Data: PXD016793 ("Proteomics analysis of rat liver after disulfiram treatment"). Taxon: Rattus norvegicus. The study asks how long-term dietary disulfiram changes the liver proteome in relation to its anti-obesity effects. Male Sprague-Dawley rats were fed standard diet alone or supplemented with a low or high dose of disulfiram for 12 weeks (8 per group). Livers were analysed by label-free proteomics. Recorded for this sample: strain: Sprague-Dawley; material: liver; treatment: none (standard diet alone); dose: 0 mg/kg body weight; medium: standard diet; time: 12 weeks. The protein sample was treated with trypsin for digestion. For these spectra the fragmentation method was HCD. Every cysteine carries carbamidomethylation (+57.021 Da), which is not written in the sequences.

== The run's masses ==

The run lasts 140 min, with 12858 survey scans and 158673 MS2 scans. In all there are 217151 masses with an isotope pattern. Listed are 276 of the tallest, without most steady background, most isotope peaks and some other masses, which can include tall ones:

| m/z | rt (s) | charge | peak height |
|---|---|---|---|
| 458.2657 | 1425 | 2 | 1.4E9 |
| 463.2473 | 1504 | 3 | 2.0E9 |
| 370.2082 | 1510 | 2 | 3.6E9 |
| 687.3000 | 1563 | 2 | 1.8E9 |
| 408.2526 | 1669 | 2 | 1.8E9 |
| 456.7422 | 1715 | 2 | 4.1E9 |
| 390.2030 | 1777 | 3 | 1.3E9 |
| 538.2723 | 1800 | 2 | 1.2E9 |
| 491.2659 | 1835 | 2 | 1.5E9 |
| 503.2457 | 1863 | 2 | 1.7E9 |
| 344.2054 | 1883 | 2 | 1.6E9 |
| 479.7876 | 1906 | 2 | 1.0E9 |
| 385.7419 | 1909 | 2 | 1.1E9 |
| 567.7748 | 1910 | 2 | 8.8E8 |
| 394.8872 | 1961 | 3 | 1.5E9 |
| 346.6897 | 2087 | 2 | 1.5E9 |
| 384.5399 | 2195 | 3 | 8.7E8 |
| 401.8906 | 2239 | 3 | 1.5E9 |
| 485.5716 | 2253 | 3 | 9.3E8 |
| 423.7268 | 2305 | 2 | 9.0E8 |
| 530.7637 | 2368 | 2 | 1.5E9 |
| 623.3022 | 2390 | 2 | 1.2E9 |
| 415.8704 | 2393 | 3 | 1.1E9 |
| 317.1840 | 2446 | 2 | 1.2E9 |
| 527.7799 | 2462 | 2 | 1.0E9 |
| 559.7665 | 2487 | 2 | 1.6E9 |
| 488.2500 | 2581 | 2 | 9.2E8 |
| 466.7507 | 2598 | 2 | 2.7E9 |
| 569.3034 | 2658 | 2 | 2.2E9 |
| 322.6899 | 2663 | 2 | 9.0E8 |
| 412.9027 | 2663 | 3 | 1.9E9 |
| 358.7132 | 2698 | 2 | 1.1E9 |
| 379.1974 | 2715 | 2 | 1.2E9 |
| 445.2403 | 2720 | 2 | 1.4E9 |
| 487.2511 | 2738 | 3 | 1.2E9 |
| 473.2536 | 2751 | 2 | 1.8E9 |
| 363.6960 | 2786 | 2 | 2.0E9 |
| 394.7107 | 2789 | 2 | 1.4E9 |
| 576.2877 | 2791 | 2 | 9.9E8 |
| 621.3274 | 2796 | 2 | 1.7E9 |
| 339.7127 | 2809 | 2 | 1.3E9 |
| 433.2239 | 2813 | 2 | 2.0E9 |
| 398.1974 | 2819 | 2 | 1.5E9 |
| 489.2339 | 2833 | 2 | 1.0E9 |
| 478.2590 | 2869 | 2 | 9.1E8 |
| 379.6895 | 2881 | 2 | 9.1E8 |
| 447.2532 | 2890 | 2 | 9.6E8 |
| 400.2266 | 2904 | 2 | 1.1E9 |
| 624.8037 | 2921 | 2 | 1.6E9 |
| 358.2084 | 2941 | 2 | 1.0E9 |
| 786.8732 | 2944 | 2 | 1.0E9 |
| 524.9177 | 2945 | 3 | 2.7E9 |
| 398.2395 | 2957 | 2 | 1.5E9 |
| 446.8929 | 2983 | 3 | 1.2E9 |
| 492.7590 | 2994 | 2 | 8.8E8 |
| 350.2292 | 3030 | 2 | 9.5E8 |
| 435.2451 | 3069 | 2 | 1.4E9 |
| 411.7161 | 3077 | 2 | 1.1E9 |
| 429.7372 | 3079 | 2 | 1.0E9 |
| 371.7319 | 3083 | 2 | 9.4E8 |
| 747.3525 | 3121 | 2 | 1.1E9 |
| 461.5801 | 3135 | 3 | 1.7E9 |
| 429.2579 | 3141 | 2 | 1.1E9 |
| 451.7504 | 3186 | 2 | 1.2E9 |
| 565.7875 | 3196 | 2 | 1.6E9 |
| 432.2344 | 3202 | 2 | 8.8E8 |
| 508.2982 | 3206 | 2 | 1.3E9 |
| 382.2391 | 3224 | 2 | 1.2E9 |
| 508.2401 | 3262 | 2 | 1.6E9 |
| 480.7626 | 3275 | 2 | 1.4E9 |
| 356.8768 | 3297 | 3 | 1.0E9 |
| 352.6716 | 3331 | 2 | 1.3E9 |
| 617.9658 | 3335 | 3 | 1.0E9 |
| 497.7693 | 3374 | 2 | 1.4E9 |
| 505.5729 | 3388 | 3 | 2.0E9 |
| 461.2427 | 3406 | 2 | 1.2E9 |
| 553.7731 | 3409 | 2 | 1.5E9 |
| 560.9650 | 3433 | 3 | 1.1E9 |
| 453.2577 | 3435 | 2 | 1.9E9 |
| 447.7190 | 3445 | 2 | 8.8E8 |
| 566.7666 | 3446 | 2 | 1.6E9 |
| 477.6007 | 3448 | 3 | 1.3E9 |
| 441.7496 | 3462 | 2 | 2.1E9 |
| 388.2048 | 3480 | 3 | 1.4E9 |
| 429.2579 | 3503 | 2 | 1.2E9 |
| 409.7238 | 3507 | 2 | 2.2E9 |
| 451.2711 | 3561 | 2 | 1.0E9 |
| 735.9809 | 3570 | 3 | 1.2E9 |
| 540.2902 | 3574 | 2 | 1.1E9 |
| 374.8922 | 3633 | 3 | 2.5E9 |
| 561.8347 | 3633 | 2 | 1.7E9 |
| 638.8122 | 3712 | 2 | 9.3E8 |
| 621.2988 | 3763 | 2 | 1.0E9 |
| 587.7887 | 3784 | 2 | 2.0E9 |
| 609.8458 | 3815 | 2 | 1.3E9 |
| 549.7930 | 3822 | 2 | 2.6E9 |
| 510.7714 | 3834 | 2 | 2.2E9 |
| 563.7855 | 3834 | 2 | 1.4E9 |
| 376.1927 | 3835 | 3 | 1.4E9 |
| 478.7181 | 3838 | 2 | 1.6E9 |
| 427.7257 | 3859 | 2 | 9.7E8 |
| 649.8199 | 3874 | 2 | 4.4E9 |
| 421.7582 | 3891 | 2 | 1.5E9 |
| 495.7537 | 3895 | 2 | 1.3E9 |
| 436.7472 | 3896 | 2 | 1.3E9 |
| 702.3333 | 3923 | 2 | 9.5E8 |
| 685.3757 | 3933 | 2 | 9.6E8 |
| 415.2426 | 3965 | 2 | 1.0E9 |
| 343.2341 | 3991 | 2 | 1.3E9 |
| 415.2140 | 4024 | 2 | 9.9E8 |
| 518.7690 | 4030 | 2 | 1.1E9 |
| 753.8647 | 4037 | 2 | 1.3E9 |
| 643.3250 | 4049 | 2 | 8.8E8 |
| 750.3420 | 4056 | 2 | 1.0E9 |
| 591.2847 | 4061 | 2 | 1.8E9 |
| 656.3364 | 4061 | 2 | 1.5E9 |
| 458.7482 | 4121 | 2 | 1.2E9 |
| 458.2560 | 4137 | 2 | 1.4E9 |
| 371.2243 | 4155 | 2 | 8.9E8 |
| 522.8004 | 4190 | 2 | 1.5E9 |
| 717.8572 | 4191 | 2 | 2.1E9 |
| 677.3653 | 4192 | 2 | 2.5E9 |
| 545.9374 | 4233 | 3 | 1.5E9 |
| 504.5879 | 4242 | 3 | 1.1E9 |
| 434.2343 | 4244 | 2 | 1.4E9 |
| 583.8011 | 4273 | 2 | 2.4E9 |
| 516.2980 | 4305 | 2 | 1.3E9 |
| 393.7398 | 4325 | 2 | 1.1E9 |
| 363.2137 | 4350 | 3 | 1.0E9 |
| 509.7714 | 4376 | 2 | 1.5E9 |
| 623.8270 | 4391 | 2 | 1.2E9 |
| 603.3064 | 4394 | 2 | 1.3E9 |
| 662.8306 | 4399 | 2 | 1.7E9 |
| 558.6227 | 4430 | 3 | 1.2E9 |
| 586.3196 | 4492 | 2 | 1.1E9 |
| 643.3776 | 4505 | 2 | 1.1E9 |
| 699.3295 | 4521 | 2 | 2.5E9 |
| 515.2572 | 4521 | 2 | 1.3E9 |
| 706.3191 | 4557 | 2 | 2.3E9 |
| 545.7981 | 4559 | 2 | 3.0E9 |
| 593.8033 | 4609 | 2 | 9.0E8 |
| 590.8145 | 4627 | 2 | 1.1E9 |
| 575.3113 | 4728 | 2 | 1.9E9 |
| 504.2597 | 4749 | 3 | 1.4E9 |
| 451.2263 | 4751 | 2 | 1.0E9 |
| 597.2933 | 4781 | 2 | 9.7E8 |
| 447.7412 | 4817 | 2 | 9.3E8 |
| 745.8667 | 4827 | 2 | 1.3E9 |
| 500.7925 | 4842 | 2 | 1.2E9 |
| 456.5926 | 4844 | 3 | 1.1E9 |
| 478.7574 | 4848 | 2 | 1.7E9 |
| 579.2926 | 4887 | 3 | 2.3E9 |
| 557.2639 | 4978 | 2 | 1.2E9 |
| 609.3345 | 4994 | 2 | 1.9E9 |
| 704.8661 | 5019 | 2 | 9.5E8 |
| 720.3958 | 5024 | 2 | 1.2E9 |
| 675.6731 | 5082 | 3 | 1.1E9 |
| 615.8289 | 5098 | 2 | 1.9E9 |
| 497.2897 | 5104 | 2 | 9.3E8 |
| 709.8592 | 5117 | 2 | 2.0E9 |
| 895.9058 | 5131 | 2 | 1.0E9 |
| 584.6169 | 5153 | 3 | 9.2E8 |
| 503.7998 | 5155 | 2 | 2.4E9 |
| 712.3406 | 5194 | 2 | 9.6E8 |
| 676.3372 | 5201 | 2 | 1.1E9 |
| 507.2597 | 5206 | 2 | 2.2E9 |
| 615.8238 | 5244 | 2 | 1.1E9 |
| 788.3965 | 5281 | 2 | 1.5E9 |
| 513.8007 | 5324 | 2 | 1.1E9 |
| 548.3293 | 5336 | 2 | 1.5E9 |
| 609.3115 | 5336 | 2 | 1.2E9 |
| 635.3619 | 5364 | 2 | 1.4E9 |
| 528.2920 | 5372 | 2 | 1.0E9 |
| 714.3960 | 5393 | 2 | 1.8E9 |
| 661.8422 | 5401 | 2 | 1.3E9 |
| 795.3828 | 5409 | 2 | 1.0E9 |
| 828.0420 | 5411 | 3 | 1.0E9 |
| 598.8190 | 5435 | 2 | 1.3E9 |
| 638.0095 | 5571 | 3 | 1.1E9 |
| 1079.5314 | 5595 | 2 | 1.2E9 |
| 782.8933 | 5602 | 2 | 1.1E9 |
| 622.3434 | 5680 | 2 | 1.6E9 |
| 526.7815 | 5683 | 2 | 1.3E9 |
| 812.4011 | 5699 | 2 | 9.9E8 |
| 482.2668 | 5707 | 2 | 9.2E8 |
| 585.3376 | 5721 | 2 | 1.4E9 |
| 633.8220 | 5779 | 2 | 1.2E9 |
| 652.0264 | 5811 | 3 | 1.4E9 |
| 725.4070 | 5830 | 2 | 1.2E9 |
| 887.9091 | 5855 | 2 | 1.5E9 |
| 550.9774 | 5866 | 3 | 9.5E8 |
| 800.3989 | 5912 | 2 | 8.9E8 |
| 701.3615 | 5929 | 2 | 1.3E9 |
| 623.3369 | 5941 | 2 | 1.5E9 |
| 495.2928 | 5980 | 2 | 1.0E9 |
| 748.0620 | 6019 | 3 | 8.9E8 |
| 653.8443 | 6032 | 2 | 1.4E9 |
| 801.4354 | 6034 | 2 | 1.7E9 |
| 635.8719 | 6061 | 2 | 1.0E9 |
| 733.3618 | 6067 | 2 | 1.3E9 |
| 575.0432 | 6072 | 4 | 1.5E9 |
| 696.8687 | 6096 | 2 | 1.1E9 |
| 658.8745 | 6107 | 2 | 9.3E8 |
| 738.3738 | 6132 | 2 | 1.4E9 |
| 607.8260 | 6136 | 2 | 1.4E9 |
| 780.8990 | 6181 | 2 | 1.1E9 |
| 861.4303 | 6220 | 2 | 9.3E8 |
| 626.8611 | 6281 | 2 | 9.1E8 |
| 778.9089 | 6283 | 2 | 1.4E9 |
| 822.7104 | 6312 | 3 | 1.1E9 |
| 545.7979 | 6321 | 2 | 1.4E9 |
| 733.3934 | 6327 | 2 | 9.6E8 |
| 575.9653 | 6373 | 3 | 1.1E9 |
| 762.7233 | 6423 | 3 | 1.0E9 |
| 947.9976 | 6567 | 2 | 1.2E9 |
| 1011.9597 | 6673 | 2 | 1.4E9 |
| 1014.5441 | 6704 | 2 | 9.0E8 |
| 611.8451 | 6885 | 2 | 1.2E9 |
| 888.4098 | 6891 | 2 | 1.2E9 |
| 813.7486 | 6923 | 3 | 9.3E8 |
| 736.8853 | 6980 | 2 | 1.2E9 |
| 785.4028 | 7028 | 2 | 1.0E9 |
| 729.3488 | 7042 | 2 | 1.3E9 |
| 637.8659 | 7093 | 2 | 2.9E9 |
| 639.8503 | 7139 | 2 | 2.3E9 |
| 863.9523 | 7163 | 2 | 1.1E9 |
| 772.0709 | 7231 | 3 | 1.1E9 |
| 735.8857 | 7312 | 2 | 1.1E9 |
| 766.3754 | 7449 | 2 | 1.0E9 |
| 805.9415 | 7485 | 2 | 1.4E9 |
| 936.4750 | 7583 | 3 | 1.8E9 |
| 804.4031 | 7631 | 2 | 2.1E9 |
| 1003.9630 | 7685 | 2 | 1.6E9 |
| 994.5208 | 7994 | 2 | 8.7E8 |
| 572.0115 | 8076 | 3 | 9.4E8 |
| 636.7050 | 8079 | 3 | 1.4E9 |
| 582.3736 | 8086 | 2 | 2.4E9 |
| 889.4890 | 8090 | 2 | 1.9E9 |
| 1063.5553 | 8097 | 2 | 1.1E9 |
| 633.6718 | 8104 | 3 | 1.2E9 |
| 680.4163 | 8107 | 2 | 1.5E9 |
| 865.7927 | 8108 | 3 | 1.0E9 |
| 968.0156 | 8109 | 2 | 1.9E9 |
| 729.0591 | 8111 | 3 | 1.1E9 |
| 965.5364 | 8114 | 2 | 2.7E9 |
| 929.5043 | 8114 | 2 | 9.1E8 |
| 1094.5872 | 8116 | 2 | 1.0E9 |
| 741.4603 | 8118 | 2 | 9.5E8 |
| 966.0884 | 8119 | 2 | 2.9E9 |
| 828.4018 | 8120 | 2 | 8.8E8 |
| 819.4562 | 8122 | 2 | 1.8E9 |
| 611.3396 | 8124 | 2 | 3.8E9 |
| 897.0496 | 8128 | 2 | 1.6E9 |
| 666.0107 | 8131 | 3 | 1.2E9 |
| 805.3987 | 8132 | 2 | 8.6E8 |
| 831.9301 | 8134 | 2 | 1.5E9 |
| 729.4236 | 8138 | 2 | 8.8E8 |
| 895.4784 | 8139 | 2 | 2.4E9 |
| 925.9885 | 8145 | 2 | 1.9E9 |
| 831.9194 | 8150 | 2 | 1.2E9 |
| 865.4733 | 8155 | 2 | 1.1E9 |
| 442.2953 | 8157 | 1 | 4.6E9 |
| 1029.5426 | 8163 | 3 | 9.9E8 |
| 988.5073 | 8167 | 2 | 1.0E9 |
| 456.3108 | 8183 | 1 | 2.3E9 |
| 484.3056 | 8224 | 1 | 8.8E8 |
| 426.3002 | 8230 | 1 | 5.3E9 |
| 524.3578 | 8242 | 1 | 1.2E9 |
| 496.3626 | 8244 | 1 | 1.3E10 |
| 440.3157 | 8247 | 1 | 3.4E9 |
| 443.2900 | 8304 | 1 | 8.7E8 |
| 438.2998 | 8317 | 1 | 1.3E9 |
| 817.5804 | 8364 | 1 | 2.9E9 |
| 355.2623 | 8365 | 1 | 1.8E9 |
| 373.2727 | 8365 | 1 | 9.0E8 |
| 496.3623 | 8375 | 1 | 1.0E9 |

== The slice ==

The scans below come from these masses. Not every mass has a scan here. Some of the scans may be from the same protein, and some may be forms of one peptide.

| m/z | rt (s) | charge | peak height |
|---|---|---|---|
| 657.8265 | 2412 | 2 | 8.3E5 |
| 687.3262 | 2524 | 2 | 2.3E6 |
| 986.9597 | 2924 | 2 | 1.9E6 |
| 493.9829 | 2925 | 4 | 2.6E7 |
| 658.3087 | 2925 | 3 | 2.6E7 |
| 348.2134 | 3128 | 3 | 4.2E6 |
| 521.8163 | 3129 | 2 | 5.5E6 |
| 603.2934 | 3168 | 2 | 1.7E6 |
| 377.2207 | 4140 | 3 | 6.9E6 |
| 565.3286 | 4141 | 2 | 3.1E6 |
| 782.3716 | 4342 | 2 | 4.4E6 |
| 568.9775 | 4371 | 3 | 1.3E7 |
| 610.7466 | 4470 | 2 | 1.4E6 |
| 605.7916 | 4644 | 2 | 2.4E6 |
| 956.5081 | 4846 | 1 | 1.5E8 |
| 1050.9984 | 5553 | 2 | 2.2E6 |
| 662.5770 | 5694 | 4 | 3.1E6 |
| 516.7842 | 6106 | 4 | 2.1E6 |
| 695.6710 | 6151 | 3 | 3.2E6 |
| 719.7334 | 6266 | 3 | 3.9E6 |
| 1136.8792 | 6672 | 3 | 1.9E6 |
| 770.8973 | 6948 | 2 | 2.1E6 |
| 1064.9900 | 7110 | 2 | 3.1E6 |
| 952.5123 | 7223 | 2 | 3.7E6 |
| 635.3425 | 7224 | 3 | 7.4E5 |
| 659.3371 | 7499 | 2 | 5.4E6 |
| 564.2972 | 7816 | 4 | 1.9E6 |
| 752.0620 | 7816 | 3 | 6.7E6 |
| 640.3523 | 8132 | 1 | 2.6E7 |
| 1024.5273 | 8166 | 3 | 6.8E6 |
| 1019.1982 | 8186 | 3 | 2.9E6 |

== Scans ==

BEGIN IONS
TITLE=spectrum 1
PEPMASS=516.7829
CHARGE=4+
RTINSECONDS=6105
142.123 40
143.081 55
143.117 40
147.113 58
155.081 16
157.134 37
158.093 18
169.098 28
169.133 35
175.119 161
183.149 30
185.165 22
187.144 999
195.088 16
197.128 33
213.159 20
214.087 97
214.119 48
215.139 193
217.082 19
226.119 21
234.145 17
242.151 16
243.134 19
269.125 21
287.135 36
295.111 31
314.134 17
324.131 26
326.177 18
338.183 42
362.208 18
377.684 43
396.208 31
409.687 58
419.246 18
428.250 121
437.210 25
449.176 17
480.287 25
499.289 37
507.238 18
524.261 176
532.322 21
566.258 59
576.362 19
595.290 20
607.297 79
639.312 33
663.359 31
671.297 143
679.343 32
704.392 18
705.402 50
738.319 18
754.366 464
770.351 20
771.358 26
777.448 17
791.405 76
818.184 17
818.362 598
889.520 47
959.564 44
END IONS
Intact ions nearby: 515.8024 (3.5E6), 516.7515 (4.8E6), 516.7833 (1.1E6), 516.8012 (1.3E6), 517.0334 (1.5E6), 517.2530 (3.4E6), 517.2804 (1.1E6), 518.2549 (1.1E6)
Peptide candidates: {"LEGHELPSELPAHLLPPSK": "90%"}
From: EH domain-containing protein 3 (Ehd3, Q8R491)
Interpreted peaks: 147.113 = y1; 215.139 = a2; 234.145 = y2; 243.134 = b2; 428.250 = y4; 437.210 = b4; 480.287 = y9²⁺; 566.258 = b5; 679.343 = b6; 959.564 = y9
Apparently also in the isolation window: TIFM[+15.9949]WYR, 2+, precursor 516.75. Ions: 175.119 = y1; 338.183 = y2; 362.208 = b3; 524.261 = y3; 671.297 = y4; 818.362 = y5

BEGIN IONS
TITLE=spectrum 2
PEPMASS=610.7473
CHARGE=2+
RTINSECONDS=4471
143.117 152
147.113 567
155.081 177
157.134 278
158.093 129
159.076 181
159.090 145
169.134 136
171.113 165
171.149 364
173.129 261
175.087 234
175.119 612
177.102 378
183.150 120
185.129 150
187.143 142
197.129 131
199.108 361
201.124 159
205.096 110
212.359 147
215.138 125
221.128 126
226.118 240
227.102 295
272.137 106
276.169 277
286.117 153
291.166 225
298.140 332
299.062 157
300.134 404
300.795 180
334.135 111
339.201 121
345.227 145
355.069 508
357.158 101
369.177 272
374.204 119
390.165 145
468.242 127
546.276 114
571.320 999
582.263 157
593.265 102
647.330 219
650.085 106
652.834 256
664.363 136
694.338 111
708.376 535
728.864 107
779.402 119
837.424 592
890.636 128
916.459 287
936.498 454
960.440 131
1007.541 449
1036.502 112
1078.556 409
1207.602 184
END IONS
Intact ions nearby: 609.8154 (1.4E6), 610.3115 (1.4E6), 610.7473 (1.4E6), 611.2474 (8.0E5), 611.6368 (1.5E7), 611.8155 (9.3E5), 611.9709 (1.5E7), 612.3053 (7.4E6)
Peptide candidates: unidentified

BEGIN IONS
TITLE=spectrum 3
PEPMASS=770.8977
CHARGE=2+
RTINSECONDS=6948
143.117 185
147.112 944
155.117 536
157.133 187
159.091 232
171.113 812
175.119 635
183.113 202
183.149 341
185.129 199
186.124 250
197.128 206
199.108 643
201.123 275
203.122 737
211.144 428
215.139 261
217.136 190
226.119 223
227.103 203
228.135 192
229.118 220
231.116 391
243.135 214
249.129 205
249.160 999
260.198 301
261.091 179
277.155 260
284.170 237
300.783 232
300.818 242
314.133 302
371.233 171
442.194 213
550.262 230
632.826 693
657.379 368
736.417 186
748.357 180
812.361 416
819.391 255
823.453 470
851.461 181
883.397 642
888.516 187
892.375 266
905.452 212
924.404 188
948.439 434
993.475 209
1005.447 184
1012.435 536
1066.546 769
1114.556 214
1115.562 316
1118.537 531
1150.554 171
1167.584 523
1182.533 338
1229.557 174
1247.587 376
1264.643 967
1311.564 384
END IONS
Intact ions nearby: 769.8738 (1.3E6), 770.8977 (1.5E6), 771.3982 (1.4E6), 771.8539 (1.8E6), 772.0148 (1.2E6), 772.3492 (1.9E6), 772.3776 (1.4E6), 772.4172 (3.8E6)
Peptide candidates: {"LYPTDQSTFDLLK": "99%"}
From: Glucocorticoid receptor (Nr3c1, P06536)
Interpreted peaks: 147.112 = y1; 249.160 = a2; 260.198 = y2; 277.155 = b2; 314.133 = int. PTD; 442.194 = int. PTDQ; 632.826 = y11²⁺; 736.417 = y6; 823.453 = y7; 1066.546 = y9; 1150.554 = y10-NH3; 1167.584 = y10; 1264.643 = y11

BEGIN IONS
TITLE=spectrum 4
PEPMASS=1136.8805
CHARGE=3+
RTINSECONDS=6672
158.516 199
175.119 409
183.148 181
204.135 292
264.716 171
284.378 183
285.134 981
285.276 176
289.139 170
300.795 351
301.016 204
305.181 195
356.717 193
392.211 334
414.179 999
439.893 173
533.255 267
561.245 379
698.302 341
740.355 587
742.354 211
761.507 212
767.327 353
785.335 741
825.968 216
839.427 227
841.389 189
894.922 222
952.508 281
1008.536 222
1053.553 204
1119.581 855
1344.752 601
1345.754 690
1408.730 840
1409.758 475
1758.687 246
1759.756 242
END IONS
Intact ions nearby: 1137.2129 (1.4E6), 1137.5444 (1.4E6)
Peptide candidates: {"FHEFHSPALEDADFDNKPM[+15.9949]VLLVGQYSTGK": "90%"}
From: EH domain-containing protein 3 (Ehd3, Q8R491) (or a close relative)
Interpreted peaks: 204.135 = y2; 285.134 = b2; 305.181 = y3; 392.211 = y4; 414.179 = b3; 561.245 = b4; 698.302 = b5; 740.355 = y7; 767.327 = b6-H2O; 785.335 = b6; 839.427 = y8; 952.508 = y9; 1344.752 = y13-CH4SO; 1345.754 = y13-CH4SO iso1

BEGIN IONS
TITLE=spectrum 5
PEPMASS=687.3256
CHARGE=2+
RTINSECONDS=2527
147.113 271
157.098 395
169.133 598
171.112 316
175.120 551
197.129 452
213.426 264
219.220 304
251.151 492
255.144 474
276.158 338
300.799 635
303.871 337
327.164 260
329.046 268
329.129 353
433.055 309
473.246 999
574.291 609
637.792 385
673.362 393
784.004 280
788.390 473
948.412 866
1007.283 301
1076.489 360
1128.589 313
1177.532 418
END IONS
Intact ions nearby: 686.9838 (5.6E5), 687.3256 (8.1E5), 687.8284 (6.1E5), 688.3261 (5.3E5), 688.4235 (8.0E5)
Peptide candidates: {"VPTQCDVTPNSR": "99%"}
From: Lysosomal alpha-glucosidase (Gaa, Q6P7A9)
Interpreted peaks: 169.133 = a2; 175.120 = y1; 197.129 = b2; 327.164 = int. PTQ; 473.246 = y4; 574.291 = y5; 637.792 = y11²⁺; 673.362 = y6; 788.390 = y7; 948.412 = y8; 1076.489 = y9; 1177.532 = y10

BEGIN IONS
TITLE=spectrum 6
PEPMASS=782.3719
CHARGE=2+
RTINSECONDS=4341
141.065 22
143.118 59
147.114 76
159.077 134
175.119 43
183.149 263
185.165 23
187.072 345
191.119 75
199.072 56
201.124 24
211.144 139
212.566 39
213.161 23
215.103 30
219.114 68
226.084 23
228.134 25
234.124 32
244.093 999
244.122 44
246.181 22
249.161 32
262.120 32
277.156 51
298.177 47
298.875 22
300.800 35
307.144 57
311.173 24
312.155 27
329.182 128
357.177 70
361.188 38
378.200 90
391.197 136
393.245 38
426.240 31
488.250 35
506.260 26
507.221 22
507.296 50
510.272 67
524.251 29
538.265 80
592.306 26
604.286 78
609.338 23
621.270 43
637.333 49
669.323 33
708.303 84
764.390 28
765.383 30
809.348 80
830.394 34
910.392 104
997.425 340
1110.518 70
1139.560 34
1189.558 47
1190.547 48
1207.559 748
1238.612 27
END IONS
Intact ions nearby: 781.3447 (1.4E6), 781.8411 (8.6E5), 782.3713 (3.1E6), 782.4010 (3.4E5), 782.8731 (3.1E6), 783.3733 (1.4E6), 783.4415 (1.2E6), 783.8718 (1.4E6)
Peptide candidates: {"DAGLPLSTTSNEACK": "99%"}
From: Tetratricopeptide repeat protein 38 (Ttc38, D4ACL2)
Interpreted peaks: 147.114 = y1; 159.077 = a2; 183.149 = int. LP-CO; 187.072 = b2; 201.124 = int. LS; 211.144 = int. LP; 226.084 = b3-H2O; 244.093 = b3; 298.177 = int. PLS; 307.144 = y2; 329.182 = a4; 357.177 = b4; 507.221 = y4; 604.286 = y11²⁺; 621.270 = y5; 708.303 = y6; 809.348 = y7; 910.392 = y8; 997.425 = y9; 1110.518 = y10; 1189.558 = y11-H2O; 1190.547 = y11-NH3; 1207.559 = y11

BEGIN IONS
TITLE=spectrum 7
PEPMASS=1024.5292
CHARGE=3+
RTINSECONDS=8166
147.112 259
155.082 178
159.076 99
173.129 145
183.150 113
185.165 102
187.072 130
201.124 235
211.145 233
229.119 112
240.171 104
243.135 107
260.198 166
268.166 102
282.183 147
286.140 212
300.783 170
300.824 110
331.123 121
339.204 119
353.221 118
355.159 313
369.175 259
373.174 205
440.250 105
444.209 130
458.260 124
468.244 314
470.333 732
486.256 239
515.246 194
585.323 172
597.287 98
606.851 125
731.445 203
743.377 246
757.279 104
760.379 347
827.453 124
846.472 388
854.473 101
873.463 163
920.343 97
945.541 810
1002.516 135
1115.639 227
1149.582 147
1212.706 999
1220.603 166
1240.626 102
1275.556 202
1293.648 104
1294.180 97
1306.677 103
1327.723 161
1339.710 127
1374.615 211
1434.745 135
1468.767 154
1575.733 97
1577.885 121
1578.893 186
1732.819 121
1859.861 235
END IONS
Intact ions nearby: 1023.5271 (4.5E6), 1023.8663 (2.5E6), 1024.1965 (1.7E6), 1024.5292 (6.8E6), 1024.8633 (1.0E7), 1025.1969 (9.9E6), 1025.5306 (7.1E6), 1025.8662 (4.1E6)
Peptide candidates: {"ADVSLVELLYHVEEM[+15.9949]DPGIVDNFPLLK": "99%"}
From: Glutathione S-transferase alpha-5 (Gsta5, P46418)
Interpreted peaks: 147.112 = y1; 155.082 = int. PG; 159.076 = a2; 173.129 = int. SL-CO; 183.150 = int. PL-CO; 187.072 = b2; 201.124 = int. SL; 211.145 = int. PL; 229.119 = int. VE; 243.135 = int. EL; 260.198 = y2; 268.166 = int. PGI; 286.140 = b3; 355.159 = b4-H2O; 373.174 = b4; 458.260 = a5; 468.244 = b5-H2O; 470.333 = y4; 486.256 = b5; 585.323 = b6; 606.851 = y11²⁺; 731.445 = y6; 827.453 = b8; 846.472 = y7; 945.541 = y8; 1115.639 = y10; 1212.706 = y11; 1293.648 = y22²⁺; 1327.723 = y12; 1339.710 = b12; 1434.745 = y25-NH3²⁺; 1468.767 = b13; 1732.819 = y15; 1859.861 = b16

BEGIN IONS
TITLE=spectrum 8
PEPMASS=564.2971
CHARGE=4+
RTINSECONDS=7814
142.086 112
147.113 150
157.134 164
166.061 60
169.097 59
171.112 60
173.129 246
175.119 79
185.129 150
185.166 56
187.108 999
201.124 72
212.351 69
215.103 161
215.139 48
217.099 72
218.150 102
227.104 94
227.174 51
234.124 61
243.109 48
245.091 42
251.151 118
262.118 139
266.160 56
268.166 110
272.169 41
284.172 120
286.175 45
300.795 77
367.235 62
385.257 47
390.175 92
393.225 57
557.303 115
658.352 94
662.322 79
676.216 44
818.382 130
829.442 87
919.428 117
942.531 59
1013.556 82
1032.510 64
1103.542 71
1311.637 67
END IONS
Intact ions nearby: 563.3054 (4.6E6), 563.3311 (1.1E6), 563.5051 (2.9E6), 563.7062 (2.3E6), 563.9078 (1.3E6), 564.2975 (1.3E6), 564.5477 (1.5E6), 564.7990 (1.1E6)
Peptide candidates: {"DVFNQLLIHAALTCTSSVHK": "99%"}
From: Tetratricopeptide repeat protein 38 (Ttc38, D4ACL2)
Interpreted peaks: 147.113 = y1; 157.134 = int. AL-CO; 185.129 = int. AL; 187.108 = a2; 215.103 = b2; 215.139 = int. LT; 227.174 = int. LL; 234.124 = int. FN-CO; 243.109 = int. NQ; 251.151 = int. IH; 262.118 = int. FN; 266.160 = y2-H2O; 268.166 = int. ALT-H2O; 284.172 = y2; 286.175 = int. ALT; 390.175 = int. FNQ; 393.225 = int. IHAA; 557.303 = y5; 658.352 = y6; 818.382 = y7; 919.428 = y8; 1032.510 = y9; 1103.542 = y10; 1311.637 = y12

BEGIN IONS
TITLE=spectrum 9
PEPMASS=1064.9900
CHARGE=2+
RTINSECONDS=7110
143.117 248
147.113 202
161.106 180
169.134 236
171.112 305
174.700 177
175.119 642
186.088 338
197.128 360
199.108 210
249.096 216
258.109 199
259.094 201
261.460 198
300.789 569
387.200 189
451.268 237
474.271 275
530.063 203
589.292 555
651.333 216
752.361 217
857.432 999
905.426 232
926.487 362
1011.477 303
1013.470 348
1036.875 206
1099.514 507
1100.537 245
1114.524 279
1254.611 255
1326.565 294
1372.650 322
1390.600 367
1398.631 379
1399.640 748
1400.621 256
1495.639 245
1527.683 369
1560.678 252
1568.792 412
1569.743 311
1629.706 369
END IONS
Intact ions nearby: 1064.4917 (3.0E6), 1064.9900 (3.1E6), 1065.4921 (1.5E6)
Peptide candidates: {"GIYSFGLM[+15.9949]ETNFYDQAQK at M+1": "99%"}
From: Tetratricopeptide repeat protein 38 (Ttc38, D4ACL2)
Interpreted peaks: 143.117 = a2; 147.113 = y1; 171.112 = b2; 474.271 = y4; 589.292 = y5; 752.361 = y6; 1013.470 = y8; 1114.524 = y9; 1390.600 = y11; 1560.678 = y13

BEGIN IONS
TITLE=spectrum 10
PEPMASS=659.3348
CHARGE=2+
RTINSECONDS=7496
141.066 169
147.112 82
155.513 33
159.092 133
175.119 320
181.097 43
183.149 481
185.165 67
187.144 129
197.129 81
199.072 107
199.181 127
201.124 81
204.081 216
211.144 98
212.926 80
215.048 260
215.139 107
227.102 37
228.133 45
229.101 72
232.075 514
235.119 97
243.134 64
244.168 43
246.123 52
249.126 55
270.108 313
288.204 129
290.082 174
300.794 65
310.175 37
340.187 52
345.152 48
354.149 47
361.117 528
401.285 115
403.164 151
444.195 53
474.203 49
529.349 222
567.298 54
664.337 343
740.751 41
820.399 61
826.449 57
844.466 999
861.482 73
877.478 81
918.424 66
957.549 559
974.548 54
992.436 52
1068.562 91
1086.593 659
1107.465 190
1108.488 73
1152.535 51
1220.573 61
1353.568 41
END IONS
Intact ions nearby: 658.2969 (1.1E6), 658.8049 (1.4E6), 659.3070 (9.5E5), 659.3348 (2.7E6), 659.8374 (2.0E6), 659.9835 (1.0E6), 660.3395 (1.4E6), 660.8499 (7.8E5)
Peptide candidates: {"ACELWEQILR": "99%"}
From: Tetratricopeptide repeat protein 38 (Ttc38, D4ACL2)
Interpreted peaks: 159.092 = imm(W); 175.119 = y1; 204.081 = a2; 215.139 = int. EL-CO; 232.075 = b2; 243.134 = int. EL; 288.204 = y2; 290.082 = int. CE; 361.117 = b3; 401.285 = y3; 403.164 = int. CEL; 474.203 = b4; 529.349 = y4; 826.449 = y6-H2O; 844.466 = y6; 957.549 = y7; 1086.593 = y8

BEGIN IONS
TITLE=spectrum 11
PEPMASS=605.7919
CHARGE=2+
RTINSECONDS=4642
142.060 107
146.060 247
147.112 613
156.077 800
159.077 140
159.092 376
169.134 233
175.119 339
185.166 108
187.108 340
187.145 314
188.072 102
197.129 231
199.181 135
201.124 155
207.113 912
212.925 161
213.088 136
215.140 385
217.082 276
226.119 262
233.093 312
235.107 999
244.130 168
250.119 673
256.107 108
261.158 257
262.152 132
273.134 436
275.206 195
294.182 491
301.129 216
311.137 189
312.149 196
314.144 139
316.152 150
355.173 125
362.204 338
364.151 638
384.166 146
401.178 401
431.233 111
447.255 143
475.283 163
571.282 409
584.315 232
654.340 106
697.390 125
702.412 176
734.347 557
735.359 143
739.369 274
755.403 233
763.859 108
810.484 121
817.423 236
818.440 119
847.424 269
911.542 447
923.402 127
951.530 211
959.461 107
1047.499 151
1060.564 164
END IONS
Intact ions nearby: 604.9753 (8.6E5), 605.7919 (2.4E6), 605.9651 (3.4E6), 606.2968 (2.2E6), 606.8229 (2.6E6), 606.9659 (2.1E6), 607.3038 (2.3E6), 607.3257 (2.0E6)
Peptide candidates: unassigned

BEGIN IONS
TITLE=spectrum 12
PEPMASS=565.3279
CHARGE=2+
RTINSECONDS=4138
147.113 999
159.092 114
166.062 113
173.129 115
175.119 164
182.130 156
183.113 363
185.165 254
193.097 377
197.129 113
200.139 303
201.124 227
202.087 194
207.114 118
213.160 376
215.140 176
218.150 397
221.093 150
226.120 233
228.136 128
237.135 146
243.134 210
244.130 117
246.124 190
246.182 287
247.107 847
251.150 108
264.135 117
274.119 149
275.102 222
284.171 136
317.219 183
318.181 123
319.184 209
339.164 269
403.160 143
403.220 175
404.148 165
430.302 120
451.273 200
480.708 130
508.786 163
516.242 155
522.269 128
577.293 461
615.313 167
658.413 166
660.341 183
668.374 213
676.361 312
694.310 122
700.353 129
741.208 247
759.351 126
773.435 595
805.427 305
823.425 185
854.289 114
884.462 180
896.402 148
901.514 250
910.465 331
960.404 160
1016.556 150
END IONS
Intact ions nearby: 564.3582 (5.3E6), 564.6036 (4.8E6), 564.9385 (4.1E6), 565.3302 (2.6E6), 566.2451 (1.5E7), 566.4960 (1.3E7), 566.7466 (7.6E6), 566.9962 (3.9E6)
Peptide candidates: {"LDKDLDLAVK": "99%"}
From: Tetratricopeptide repeat protein 38 (Ttc38, D4ACL2)
Interpreted peaks: 147.113 = y1; 201.124 = a2; 246.182 = y2; 317.219 = y3; 430.302 = y4; 451.273 = y8²⁺; 508.786 = y9²⁺; 658.413 = y6; 700.353 = b6; 773.435 = y7; 884.462 = b8; 1016.556 = y9
Apparently also in the isolation window: GYSFVTTAER, 2+, precursor 565.78. Ions: 175.119 = y1; 221.093 = b2; 577.293 = y5; 676.361 = y6; 823.425 = y7; 910.465 = y8

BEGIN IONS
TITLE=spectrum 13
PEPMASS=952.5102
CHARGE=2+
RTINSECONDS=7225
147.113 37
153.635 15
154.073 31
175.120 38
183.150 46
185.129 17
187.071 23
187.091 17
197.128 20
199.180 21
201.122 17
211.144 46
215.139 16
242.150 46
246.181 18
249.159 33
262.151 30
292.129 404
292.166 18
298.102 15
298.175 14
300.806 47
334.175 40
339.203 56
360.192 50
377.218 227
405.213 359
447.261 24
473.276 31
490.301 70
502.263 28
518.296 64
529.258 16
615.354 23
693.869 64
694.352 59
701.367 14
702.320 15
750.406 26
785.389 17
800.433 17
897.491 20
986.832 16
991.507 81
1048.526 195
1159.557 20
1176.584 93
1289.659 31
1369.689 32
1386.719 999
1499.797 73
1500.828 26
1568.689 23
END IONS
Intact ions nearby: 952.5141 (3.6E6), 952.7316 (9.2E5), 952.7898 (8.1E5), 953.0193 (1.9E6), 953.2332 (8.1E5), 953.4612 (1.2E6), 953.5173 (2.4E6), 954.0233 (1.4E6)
Peptide candidates: {"AGYIIPLQGPSLTTTESR": "99%"}
From: Lysosomal alpha-glucosidase (Gaa, Q6P7A9)
Interpreted peaks: 175.120 = y1; 183.150 = int. IP-CO; 197.128 = int. LT-H2O; 201.122 = int. SL; 211.144 = int. IP; 215.139 = int. LT; 242.150 = int. LQ; 262.151 = y2; 292.129 = b3; 298.175 = int. PSL; 334.175 = int. GYI; 339.203 = int. PLQ; 377.218 = a4; 405.213 = b4; 447.261 = int. GYII; 490.301 = a5; 518.296 = b5; 615.354 = b6; 693.869 = y13²⁺; 750.406 = y14²⁺; 991.507 = y9; 1048.526 = y10; 1159.557 = y11-NH3; 1176.584 = y11; 1289.659 = y12; 1369.689 = y13-NH3; 1386.719 = y13; 1499.797 = y14

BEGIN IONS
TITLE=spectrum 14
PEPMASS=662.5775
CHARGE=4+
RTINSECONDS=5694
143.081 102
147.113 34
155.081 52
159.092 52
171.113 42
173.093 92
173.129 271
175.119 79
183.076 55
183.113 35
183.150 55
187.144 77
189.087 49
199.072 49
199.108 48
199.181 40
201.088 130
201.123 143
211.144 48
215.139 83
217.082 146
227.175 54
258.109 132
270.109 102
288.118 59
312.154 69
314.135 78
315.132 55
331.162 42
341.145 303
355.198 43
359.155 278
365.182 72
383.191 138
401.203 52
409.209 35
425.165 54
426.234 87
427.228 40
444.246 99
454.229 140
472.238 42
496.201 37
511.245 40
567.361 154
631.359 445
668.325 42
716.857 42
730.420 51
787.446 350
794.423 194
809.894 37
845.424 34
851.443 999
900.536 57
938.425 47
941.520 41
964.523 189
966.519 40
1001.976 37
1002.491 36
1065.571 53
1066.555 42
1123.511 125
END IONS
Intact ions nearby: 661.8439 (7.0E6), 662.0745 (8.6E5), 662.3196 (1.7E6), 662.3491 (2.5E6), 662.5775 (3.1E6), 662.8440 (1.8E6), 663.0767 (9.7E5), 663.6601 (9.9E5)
Peptide candidates: {"EALSIEPTDAWSVHTVAHIHEM[+15.9949]R at M+2": "80%"}
From: Tetratricopeptide repeat protein 38 (Ttc38, D4ACL2), if the peptide is right
Interpreted peaks: 159.092 = imm(W); 173.093 = a2; 175.119 = y1; 183.076 = b2-H2O; 201.088 = b2; 383.191 = b4-H2O; 401.203 = b4; 668.325 = y17³⁺; 716.857 = y12²⁺; 809.894 = y13²⁺; 845.424 = y14²⁺; 1001.976 = y17²⁺

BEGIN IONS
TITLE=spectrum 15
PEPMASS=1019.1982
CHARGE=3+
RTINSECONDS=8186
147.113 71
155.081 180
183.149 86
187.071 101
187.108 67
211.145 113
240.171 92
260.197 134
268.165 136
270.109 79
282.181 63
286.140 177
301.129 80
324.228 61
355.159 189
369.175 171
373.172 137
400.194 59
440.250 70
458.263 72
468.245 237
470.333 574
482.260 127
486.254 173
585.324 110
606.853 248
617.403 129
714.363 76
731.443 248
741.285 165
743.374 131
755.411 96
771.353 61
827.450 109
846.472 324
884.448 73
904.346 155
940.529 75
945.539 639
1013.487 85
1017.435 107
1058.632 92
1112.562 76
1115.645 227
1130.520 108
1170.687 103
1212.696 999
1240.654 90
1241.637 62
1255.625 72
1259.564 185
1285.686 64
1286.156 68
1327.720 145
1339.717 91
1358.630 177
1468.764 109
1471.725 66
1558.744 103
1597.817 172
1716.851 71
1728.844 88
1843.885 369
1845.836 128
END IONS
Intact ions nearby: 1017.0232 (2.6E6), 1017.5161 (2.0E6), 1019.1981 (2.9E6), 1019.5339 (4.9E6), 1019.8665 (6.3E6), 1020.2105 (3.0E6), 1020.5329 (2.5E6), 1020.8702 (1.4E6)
Against scan 7, this peptide measures about 15.99 Da lighter. The peaks in common include scan 7's y4, y6, y7, y8, y10, y11, y11²⁺ and y12. Shifted by that mass: that scan's b16 to 1843.885, y15 to 1716.851.
Peptide candidates: {"ADVSLVELLYHVEEMDPGIVDNFPLLK": "99%"}
From: Glutathione S-transferase alpha-5 (Gsta5, P46418)
Interpreted peaks: 147.113 = y1; 155.081 = int. PG; 183.149 = int. PL-CO; 187.071 = b2; 187.108 = int. VS; 211.145 = int. PL; 260.197 = y2; 268.165 = int. PGI; 270.109 = int. DPG; 286.140 = b3; 301.129 = int. YH; 324.228 = int. PLL; 355.159 = b4-H2O; 373.172 = b4; 458.263 = a5; 468.245 = b5-H2O; 470.333 = y4; 482.260 = int. PGIVD; 486.254 = b5; 585.324 = b6; 606.853 = y11²⁺; 617.403 = y5; 714.363 = b7; 731.443 = y6; 827.450 = b8; 846.472 = y7; 940.529 = b9; 945.539 = y8; 1058.632 = y9; 1115.645 = y10; 1212.696 = y11; 1240.654 = b11; 1327.720 = y12; 1339.717 = b12; 1468.764 = b13; 1597.817 = b14; 1716.851 = y15; 1728.844 = b15; 1843.885 = b16

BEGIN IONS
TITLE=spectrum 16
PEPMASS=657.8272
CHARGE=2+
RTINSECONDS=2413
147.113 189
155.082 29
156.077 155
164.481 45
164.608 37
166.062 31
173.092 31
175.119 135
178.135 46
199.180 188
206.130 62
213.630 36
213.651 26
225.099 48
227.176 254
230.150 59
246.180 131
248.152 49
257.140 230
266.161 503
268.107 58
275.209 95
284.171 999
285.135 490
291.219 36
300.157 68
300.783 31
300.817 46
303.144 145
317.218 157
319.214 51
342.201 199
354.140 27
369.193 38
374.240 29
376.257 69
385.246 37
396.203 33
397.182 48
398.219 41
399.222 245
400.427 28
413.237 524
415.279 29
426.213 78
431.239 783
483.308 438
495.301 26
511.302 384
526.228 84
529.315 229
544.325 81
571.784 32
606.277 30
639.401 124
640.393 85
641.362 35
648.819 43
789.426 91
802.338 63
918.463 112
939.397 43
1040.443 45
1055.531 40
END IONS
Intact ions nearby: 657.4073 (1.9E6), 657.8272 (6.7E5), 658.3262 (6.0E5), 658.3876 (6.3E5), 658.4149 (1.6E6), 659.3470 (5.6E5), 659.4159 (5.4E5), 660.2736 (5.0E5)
Peptide candidates: no confident match

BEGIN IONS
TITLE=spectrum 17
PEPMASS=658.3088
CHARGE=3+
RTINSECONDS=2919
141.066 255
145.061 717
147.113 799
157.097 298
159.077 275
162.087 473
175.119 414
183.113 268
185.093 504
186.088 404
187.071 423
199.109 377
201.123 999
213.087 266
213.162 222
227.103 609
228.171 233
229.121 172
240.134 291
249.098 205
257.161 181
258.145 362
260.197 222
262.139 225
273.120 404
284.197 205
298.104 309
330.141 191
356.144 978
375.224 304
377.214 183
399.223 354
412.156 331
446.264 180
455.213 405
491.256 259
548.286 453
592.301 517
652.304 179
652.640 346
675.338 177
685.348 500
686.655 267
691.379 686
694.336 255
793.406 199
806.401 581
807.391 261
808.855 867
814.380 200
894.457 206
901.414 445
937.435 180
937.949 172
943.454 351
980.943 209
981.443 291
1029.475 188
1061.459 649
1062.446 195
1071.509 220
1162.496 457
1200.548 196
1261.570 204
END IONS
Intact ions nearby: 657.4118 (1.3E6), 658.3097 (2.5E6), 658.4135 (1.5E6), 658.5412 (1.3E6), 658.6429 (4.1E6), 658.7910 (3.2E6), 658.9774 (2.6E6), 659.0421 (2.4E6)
Peptide candidates: {"EVKPEEVTCSEHCLQK": "99%"}
From: Mitochondrial import inner membrane translocase subunit Tim9 (Timm9, Q9WV97)
Interpreted peaks: 147.113 = y1; 201.123 = a2; 229.121 = b2; 257.161 = y2-H2O; 258.145 = y2-NH3; 356.144 = int. PEE; 455.213 = int. PEEV; 548.286 = y4; 652.304 = precursor-H2O³⁺; 652.640 = precursor-NH3³⁺; 685.348 = y5; 694.336 = b6-H2O; 793.406 = b7-H2O; 808.855 = y13²⁺; 814.380 = y6; 894.457 = b8-H2O; 901.414 = y7; 1061.459 = y8; 1162.496 = y9; 1261.570 = y10
Apparently also in the isolation window: SGQGEDPSSDDLDKEQHDVTNTTR, 4+, precursor 658.54. Ions: 145.061 = b2; 175.119 = y1; 273.120 = b3; 330.141 = b4; 377.214 = y3; 491.256 = y4; 592.301 = y5; 806.401 = y7; 943.454 = y8

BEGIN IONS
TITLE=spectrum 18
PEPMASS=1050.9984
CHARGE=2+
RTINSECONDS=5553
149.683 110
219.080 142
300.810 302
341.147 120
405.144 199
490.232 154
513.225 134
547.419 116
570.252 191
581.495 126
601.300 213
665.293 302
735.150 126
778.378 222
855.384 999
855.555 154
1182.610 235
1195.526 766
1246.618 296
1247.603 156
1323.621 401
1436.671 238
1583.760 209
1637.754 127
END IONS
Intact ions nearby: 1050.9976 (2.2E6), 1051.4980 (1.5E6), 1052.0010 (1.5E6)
Peptide candidates: {"AM[+15.9949]EGIFIKPGADPSTGHDEL": "90%"}
From: Stromal cell-derived factor 2-like 1 (Sdf2l1, D4A9Y0)
Interpreted peaks: 219.080 = b2; 341.147 = b4-CH4SO; 405.144 = b4; 513.225 = y4; 570.252 = y5; 601.300 = b6-CH4SO; 665.293 = b6; 778.378 = b7; 855.384 = y8; 1182.610 = b12-CH4SO; 1195.526 = y12; 1246.618 = b12; 1323.621 = y13; 1583.760 = y15

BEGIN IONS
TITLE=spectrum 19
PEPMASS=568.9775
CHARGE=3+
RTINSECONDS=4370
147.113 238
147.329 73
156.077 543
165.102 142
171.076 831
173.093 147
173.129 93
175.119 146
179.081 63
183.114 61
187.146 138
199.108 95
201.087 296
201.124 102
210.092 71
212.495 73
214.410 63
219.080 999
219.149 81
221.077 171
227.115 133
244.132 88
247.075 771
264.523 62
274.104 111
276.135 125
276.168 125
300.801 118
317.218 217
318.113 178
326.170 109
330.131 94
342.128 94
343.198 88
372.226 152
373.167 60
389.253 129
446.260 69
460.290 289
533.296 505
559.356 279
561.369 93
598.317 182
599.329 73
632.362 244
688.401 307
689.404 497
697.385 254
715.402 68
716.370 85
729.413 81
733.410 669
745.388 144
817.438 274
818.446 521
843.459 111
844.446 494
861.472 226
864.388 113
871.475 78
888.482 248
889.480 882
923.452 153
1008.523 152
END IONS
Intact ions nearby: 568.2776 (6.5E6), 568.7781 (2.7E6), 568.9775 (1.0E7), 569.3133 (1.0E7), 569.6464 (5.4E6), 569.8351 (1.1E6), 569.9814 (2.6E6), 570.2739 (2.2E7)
Peptide candidates: {"KKDPEVFQTVSEGLK": "99%"}
From: EH domain-containing protein 3 (Ehd3, Q8R491)
Interpreted peaks: 147.113 = y1; 274.104 = int. SEG; 317.218 = y3; 326.170 = int. PEV; 342.128 = int. DPE; 372.226 = b3; 446.260 = y4; 533.296 = y5; 598.317 = b5; 632.362 = y6; 697.385 = b6; 715.402 = y7-H2O; 716.370 = y7-NH3; 733.410 = y7; 843.459 = y8-H2O; 844.446 = b7; 861.472 = y8; 1008.523 = y9
Apparently also in the isolation window: DMAEEVAITR, 2+, precursor 567.78. Ions: 175.119 = y1; 247.075 = b2; 276.168 = y2; 318.113 = b3; 389.253 = y3; 460.290 = y4; 559.356 = y5; 688.401 = y6; 817.438 = y7; 888.482 = y8

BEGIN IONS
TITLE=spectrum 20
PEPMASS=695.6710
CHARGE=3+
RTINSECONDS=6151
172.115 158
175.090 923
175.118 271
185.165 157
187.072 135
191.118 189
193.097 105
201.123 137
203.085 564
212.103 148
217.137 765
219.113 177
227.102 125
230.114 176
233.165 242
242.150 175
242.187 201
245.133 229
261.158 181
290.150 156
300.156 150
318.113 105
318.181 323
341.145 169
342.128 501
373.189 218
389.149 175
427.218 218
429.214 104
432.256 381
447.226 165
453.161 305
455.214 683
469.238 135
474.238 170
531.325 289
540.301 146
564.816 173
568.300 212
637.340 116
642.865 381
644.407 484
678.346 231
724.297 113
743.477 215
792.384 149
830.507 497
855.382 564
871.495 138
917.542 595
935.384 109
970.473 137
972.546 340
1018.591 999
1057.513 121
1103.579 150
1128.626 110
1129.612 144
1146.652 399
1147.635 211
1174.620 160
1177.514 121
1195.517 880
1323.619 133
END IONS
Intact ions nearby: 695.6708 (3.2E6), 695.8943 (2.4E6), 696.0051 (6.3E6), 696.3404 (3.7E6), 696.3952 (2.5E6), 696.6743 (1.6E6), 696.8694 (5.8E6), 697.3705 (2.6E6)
Compared with scan 18, the neutral mass is about 15.99 Da lighter. The peaks in common include that scan's y8, y12 and y13. Moved by the same mass: scan 18's b2 to 203.085, b4 to 389.149.
Peptide candidates: {"AMEGIFIKPGADPSTGHDEL": "90%"}
From: Stromal cell-derived factor 2-like 1 (Sdf2l1, D4A9Y0)
Interpreted peaks: 175.090 = a2; 203.085 = b2; 300.156 = int. EGI; 318.113 = int. MEG; 318.181 = int. GIF; 341.145 = int. PGAD; 389.149 = b4; 447.226 = int. EGIF; 792.384 = y15²⁺; 855.382 = y8; 1177.514 = y12-H2O; 1195.517 = y12; 1323.619 = y13
Apparently also in the isolation window: MLQTSSVLVSGLR, 2+, precursor 695.89. Ions: 175.118 = y1; 245.133 = b2; 373.189 = b3; 432.256 = y4; 474.238 = b4; 531.325 = y5; 644.407 = y6; 743.477 = y7; 830.507 = y8; 917.542 = y9; 1018.591 = y10; 1103.579 = b11; 1146.652 = y11

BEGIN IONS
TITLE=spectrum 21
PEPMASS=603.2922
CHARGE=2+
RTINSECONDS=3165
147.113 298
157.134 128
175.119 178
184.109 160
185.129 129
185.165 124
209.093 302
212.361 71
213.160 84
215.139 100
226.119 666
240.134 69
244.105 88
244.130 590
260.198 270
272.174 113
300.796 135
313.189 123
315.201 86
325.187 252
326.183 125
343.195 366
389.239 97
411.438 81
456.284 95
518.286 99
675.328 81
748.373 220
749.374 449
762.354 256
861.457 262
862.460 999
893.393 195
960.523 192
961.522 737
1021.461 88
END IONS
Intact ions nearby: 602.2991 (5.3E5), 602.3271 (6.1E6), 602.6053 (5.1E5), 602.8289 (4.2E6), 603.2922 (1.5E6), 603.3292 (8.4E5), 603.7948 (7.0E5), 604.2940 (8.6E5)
Peptide candidates: {"IAQMSGNTMPR": "99%"}
From: SAFB-like transcription modulator (Sltm, A0A0G2K904)
Interpreted peaks: 157.134 = a2; 175.119 = y1; 185.129 = b2; 272.174 = y2; 313.189 = b3; 675.328 = y6; 762.354 = y7; 893.393 = y8; 1021.461 = y9

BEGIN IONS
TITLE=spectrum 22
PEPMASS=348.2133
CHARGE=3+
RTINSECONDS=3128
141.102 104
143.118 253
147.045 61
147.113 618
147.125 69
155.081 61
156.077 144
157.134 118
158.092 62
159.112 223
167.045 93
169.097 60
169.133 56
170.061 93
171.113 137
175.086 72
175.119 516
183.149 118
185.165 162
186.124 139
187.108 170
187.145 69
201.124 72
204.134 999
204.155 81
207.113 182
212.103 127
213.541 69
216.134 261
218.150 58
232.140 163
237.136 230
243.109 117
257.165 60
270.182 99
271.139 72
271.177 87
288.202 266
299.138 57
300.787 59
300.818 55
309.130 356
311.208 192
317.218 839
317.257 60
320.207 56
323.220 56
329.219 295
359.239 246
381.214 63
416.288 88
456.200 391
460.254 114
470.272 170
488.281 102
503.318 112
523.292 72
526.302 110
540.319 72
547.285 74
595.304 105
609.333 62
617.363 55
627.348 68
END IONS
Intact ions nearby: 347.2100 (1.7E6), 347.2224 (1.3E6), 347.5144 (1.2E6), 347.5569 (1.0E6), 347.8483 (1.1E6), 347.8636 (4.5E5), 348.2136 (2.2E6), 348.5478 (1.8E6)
Peptide candidates: {"SKLPNSVLGK": "99%"}
From: EH domain-containing protein 3 (Ehd3, Q8R491)
Interpreted peaks: 143.118 = int. LG-CO; 147.113 = y1; 159.112 = y3²⁺; 171.113 = int. LG; 186.124 = y2-H2O; 187.108 = y2-NH3; 204.134 = y2; 212.103 = int. PN; 216.134 = b2; 270.182 = int. VLG; 311.208 = b3-H2O; 317.218 = y3; 329.219 = b3; 416.288 = y4; 503.318 = y5; 523.292 = b5-NH3; 540.319 = b5; 609.333 = b6-H2O; 617.363 = y6; 627.348 = b6

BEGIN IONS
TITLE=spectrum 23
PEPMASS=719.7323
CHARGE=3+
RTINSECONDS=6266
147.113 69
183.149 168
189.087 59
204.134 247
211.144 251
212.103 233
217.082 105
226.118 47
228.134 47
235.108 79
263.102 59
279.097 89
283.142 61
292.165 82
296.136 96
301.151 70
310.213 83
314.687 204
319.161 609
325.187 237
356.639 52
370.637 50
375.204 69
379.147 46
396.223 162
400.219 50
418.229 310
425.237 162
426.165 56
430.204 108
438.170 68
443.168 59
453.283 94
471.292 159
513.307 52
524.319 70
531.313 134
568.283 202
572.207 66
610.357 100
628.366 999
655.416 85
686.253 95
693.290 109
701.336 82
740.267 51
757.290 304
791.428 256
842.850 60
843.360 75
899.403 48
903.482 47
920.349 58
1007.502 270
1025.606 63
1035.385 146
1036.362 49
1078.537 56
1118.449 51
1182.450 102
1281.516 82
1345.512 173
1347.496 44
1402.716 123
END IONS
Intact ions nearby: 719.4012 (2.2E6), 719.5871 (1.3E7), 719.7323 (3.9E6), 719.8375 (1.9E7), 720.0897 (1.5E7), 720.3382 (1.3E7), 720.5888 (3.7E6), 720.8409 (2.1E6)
Peptide candidates: {"IKDTGDTILSSPSSVALPQVK at M+1": "60%"}
From: Glucocorticoid receptor (Nr3c1, P06536), if the peptide is right
Interpreted peaks: 147.113 = y1; 453.283 = y4-H2O; 471.292 = y4; 513.307 = y10²⁺; 655.416 = y6; 1025.606 = y10; 1402.716 = b14

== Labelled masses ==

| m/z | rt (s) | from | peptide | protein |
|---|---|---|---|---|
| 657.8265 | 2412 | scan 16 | not assigned | - |
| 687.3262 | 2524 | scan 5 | VPTQCDVTPNSR | Gaa |
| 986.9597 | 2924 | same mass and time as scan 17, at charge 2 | EVKPEEVTCSEHCLQK | Timm9 |
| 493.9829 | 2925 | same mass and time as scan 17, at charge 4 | EVKPEEVTCSEHCLQK | Timm9 |
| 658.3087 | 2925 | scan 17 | EVKPEEVTCSEHCLQK | Timm9 |
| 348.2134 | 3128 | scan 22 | SKLPNSVLGK | Ehd3 |
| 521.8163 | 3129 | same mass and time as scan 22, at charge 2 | SKLPNSVLGK | Ehd3 |
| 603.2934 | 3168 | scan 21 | IAQMSGNTMPR | Sltm |
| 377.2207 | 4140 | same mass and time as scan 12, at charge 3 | LDKDLDLAVK | Ttc38 |
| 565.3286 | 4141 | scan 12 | LDKDLDLAVK | Ttc38 |
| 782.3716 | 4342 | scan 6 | DAGLPLSTTSNEACK | Ttc38 |
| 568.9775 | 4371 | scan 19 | KKDPEVFQTVSEGLK | Ehd3 |
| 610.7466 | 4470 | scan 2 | not assigned | - |
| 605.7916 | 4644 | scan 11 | not assigned | - |
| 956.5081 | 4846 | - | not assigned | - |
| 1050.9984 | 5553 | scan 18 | AM[+15.9949]EGIFIKPGADPSTGHDEL | Sdf2l1 |
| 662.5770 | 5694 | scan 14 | EALSIEPTDAWSVHTVAHIHEM[+15.9949]R at M+2 (uncertain) | Ttc38, if the peptide is right |
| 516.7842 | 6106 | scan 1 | LEGHELPSELPAHLLPPSK | Ehd3 |
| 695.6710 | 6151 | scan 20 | AMEGIFIKPGADPSTGHDEL | Sdf2l1 |
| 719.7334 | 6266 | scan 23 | IKDTGDTILSSPSSVALPQVK at M+1 (uncertain) | Nr3c1, if the peptide is right |
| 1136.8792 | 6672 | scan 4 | FHEFHSPALEDADFDNKPM[+15.9949]VLLVGQYSTGK | Ehd3 (or a close relative) |
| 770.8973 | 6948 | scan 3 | LYPTDQSTFDLLK | Nr3c1 |
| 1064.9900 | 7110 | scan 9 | GIYSFGLM[+15.9949]ETNFYDQAQK at M+1 | Ttc38 |
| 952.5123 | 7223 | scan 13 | AGYIIPLQGPSLTTTESR | Gaa |
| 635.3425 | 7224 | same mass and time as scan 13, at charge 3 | AGYIIPLQGPSLTTTESR | Gaa |
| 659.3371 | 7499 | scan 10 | ACELWEQILR | Ttc38 |
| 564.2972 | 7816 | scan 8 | DVFNQLLIHAALTCTSSVHK | Ttc38 |
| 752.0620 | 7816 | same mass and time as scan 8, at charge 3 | DVFNQLLIHAALTCTSSVHK | Ttc38 |
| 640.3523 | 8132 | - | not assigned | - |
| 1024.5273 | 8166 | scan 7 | ADVSLVELLYHVEEM[+15.9949]DPGIVDNFPLLK | Gsta5 |
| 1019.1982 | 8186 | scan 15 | ADVSLVELLYHVEEMDPGIVDNFPLLK | Gsta5 |

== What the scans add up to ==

- Scans 1, 4, 19 and 22: 4 peptides of EH domain-containing protein 3 (Ehd3, Q8R491). These scans cover residues 12-26, 42-71, 474-483 and 512-530 of its 535 residues. 1 of the peptides could also come from a close relative.
- Scans 5 and 13: 2 peptides of Lysosomal alpha-glucosidase (Gaa, Q6P7A9). These scans cover residues 78-89 and 821-838 of its 953 residues.
- Scans 6, 8, 9, 10 and 12: 5 peptides of Tetratricopeptide repeat protein 38 (Ttc38, D4ACL2). These scans cover residues 58-72, 128-137, 170-179, 227-244 and 459-478 of its 512 residues. Scan 14 may belong here too.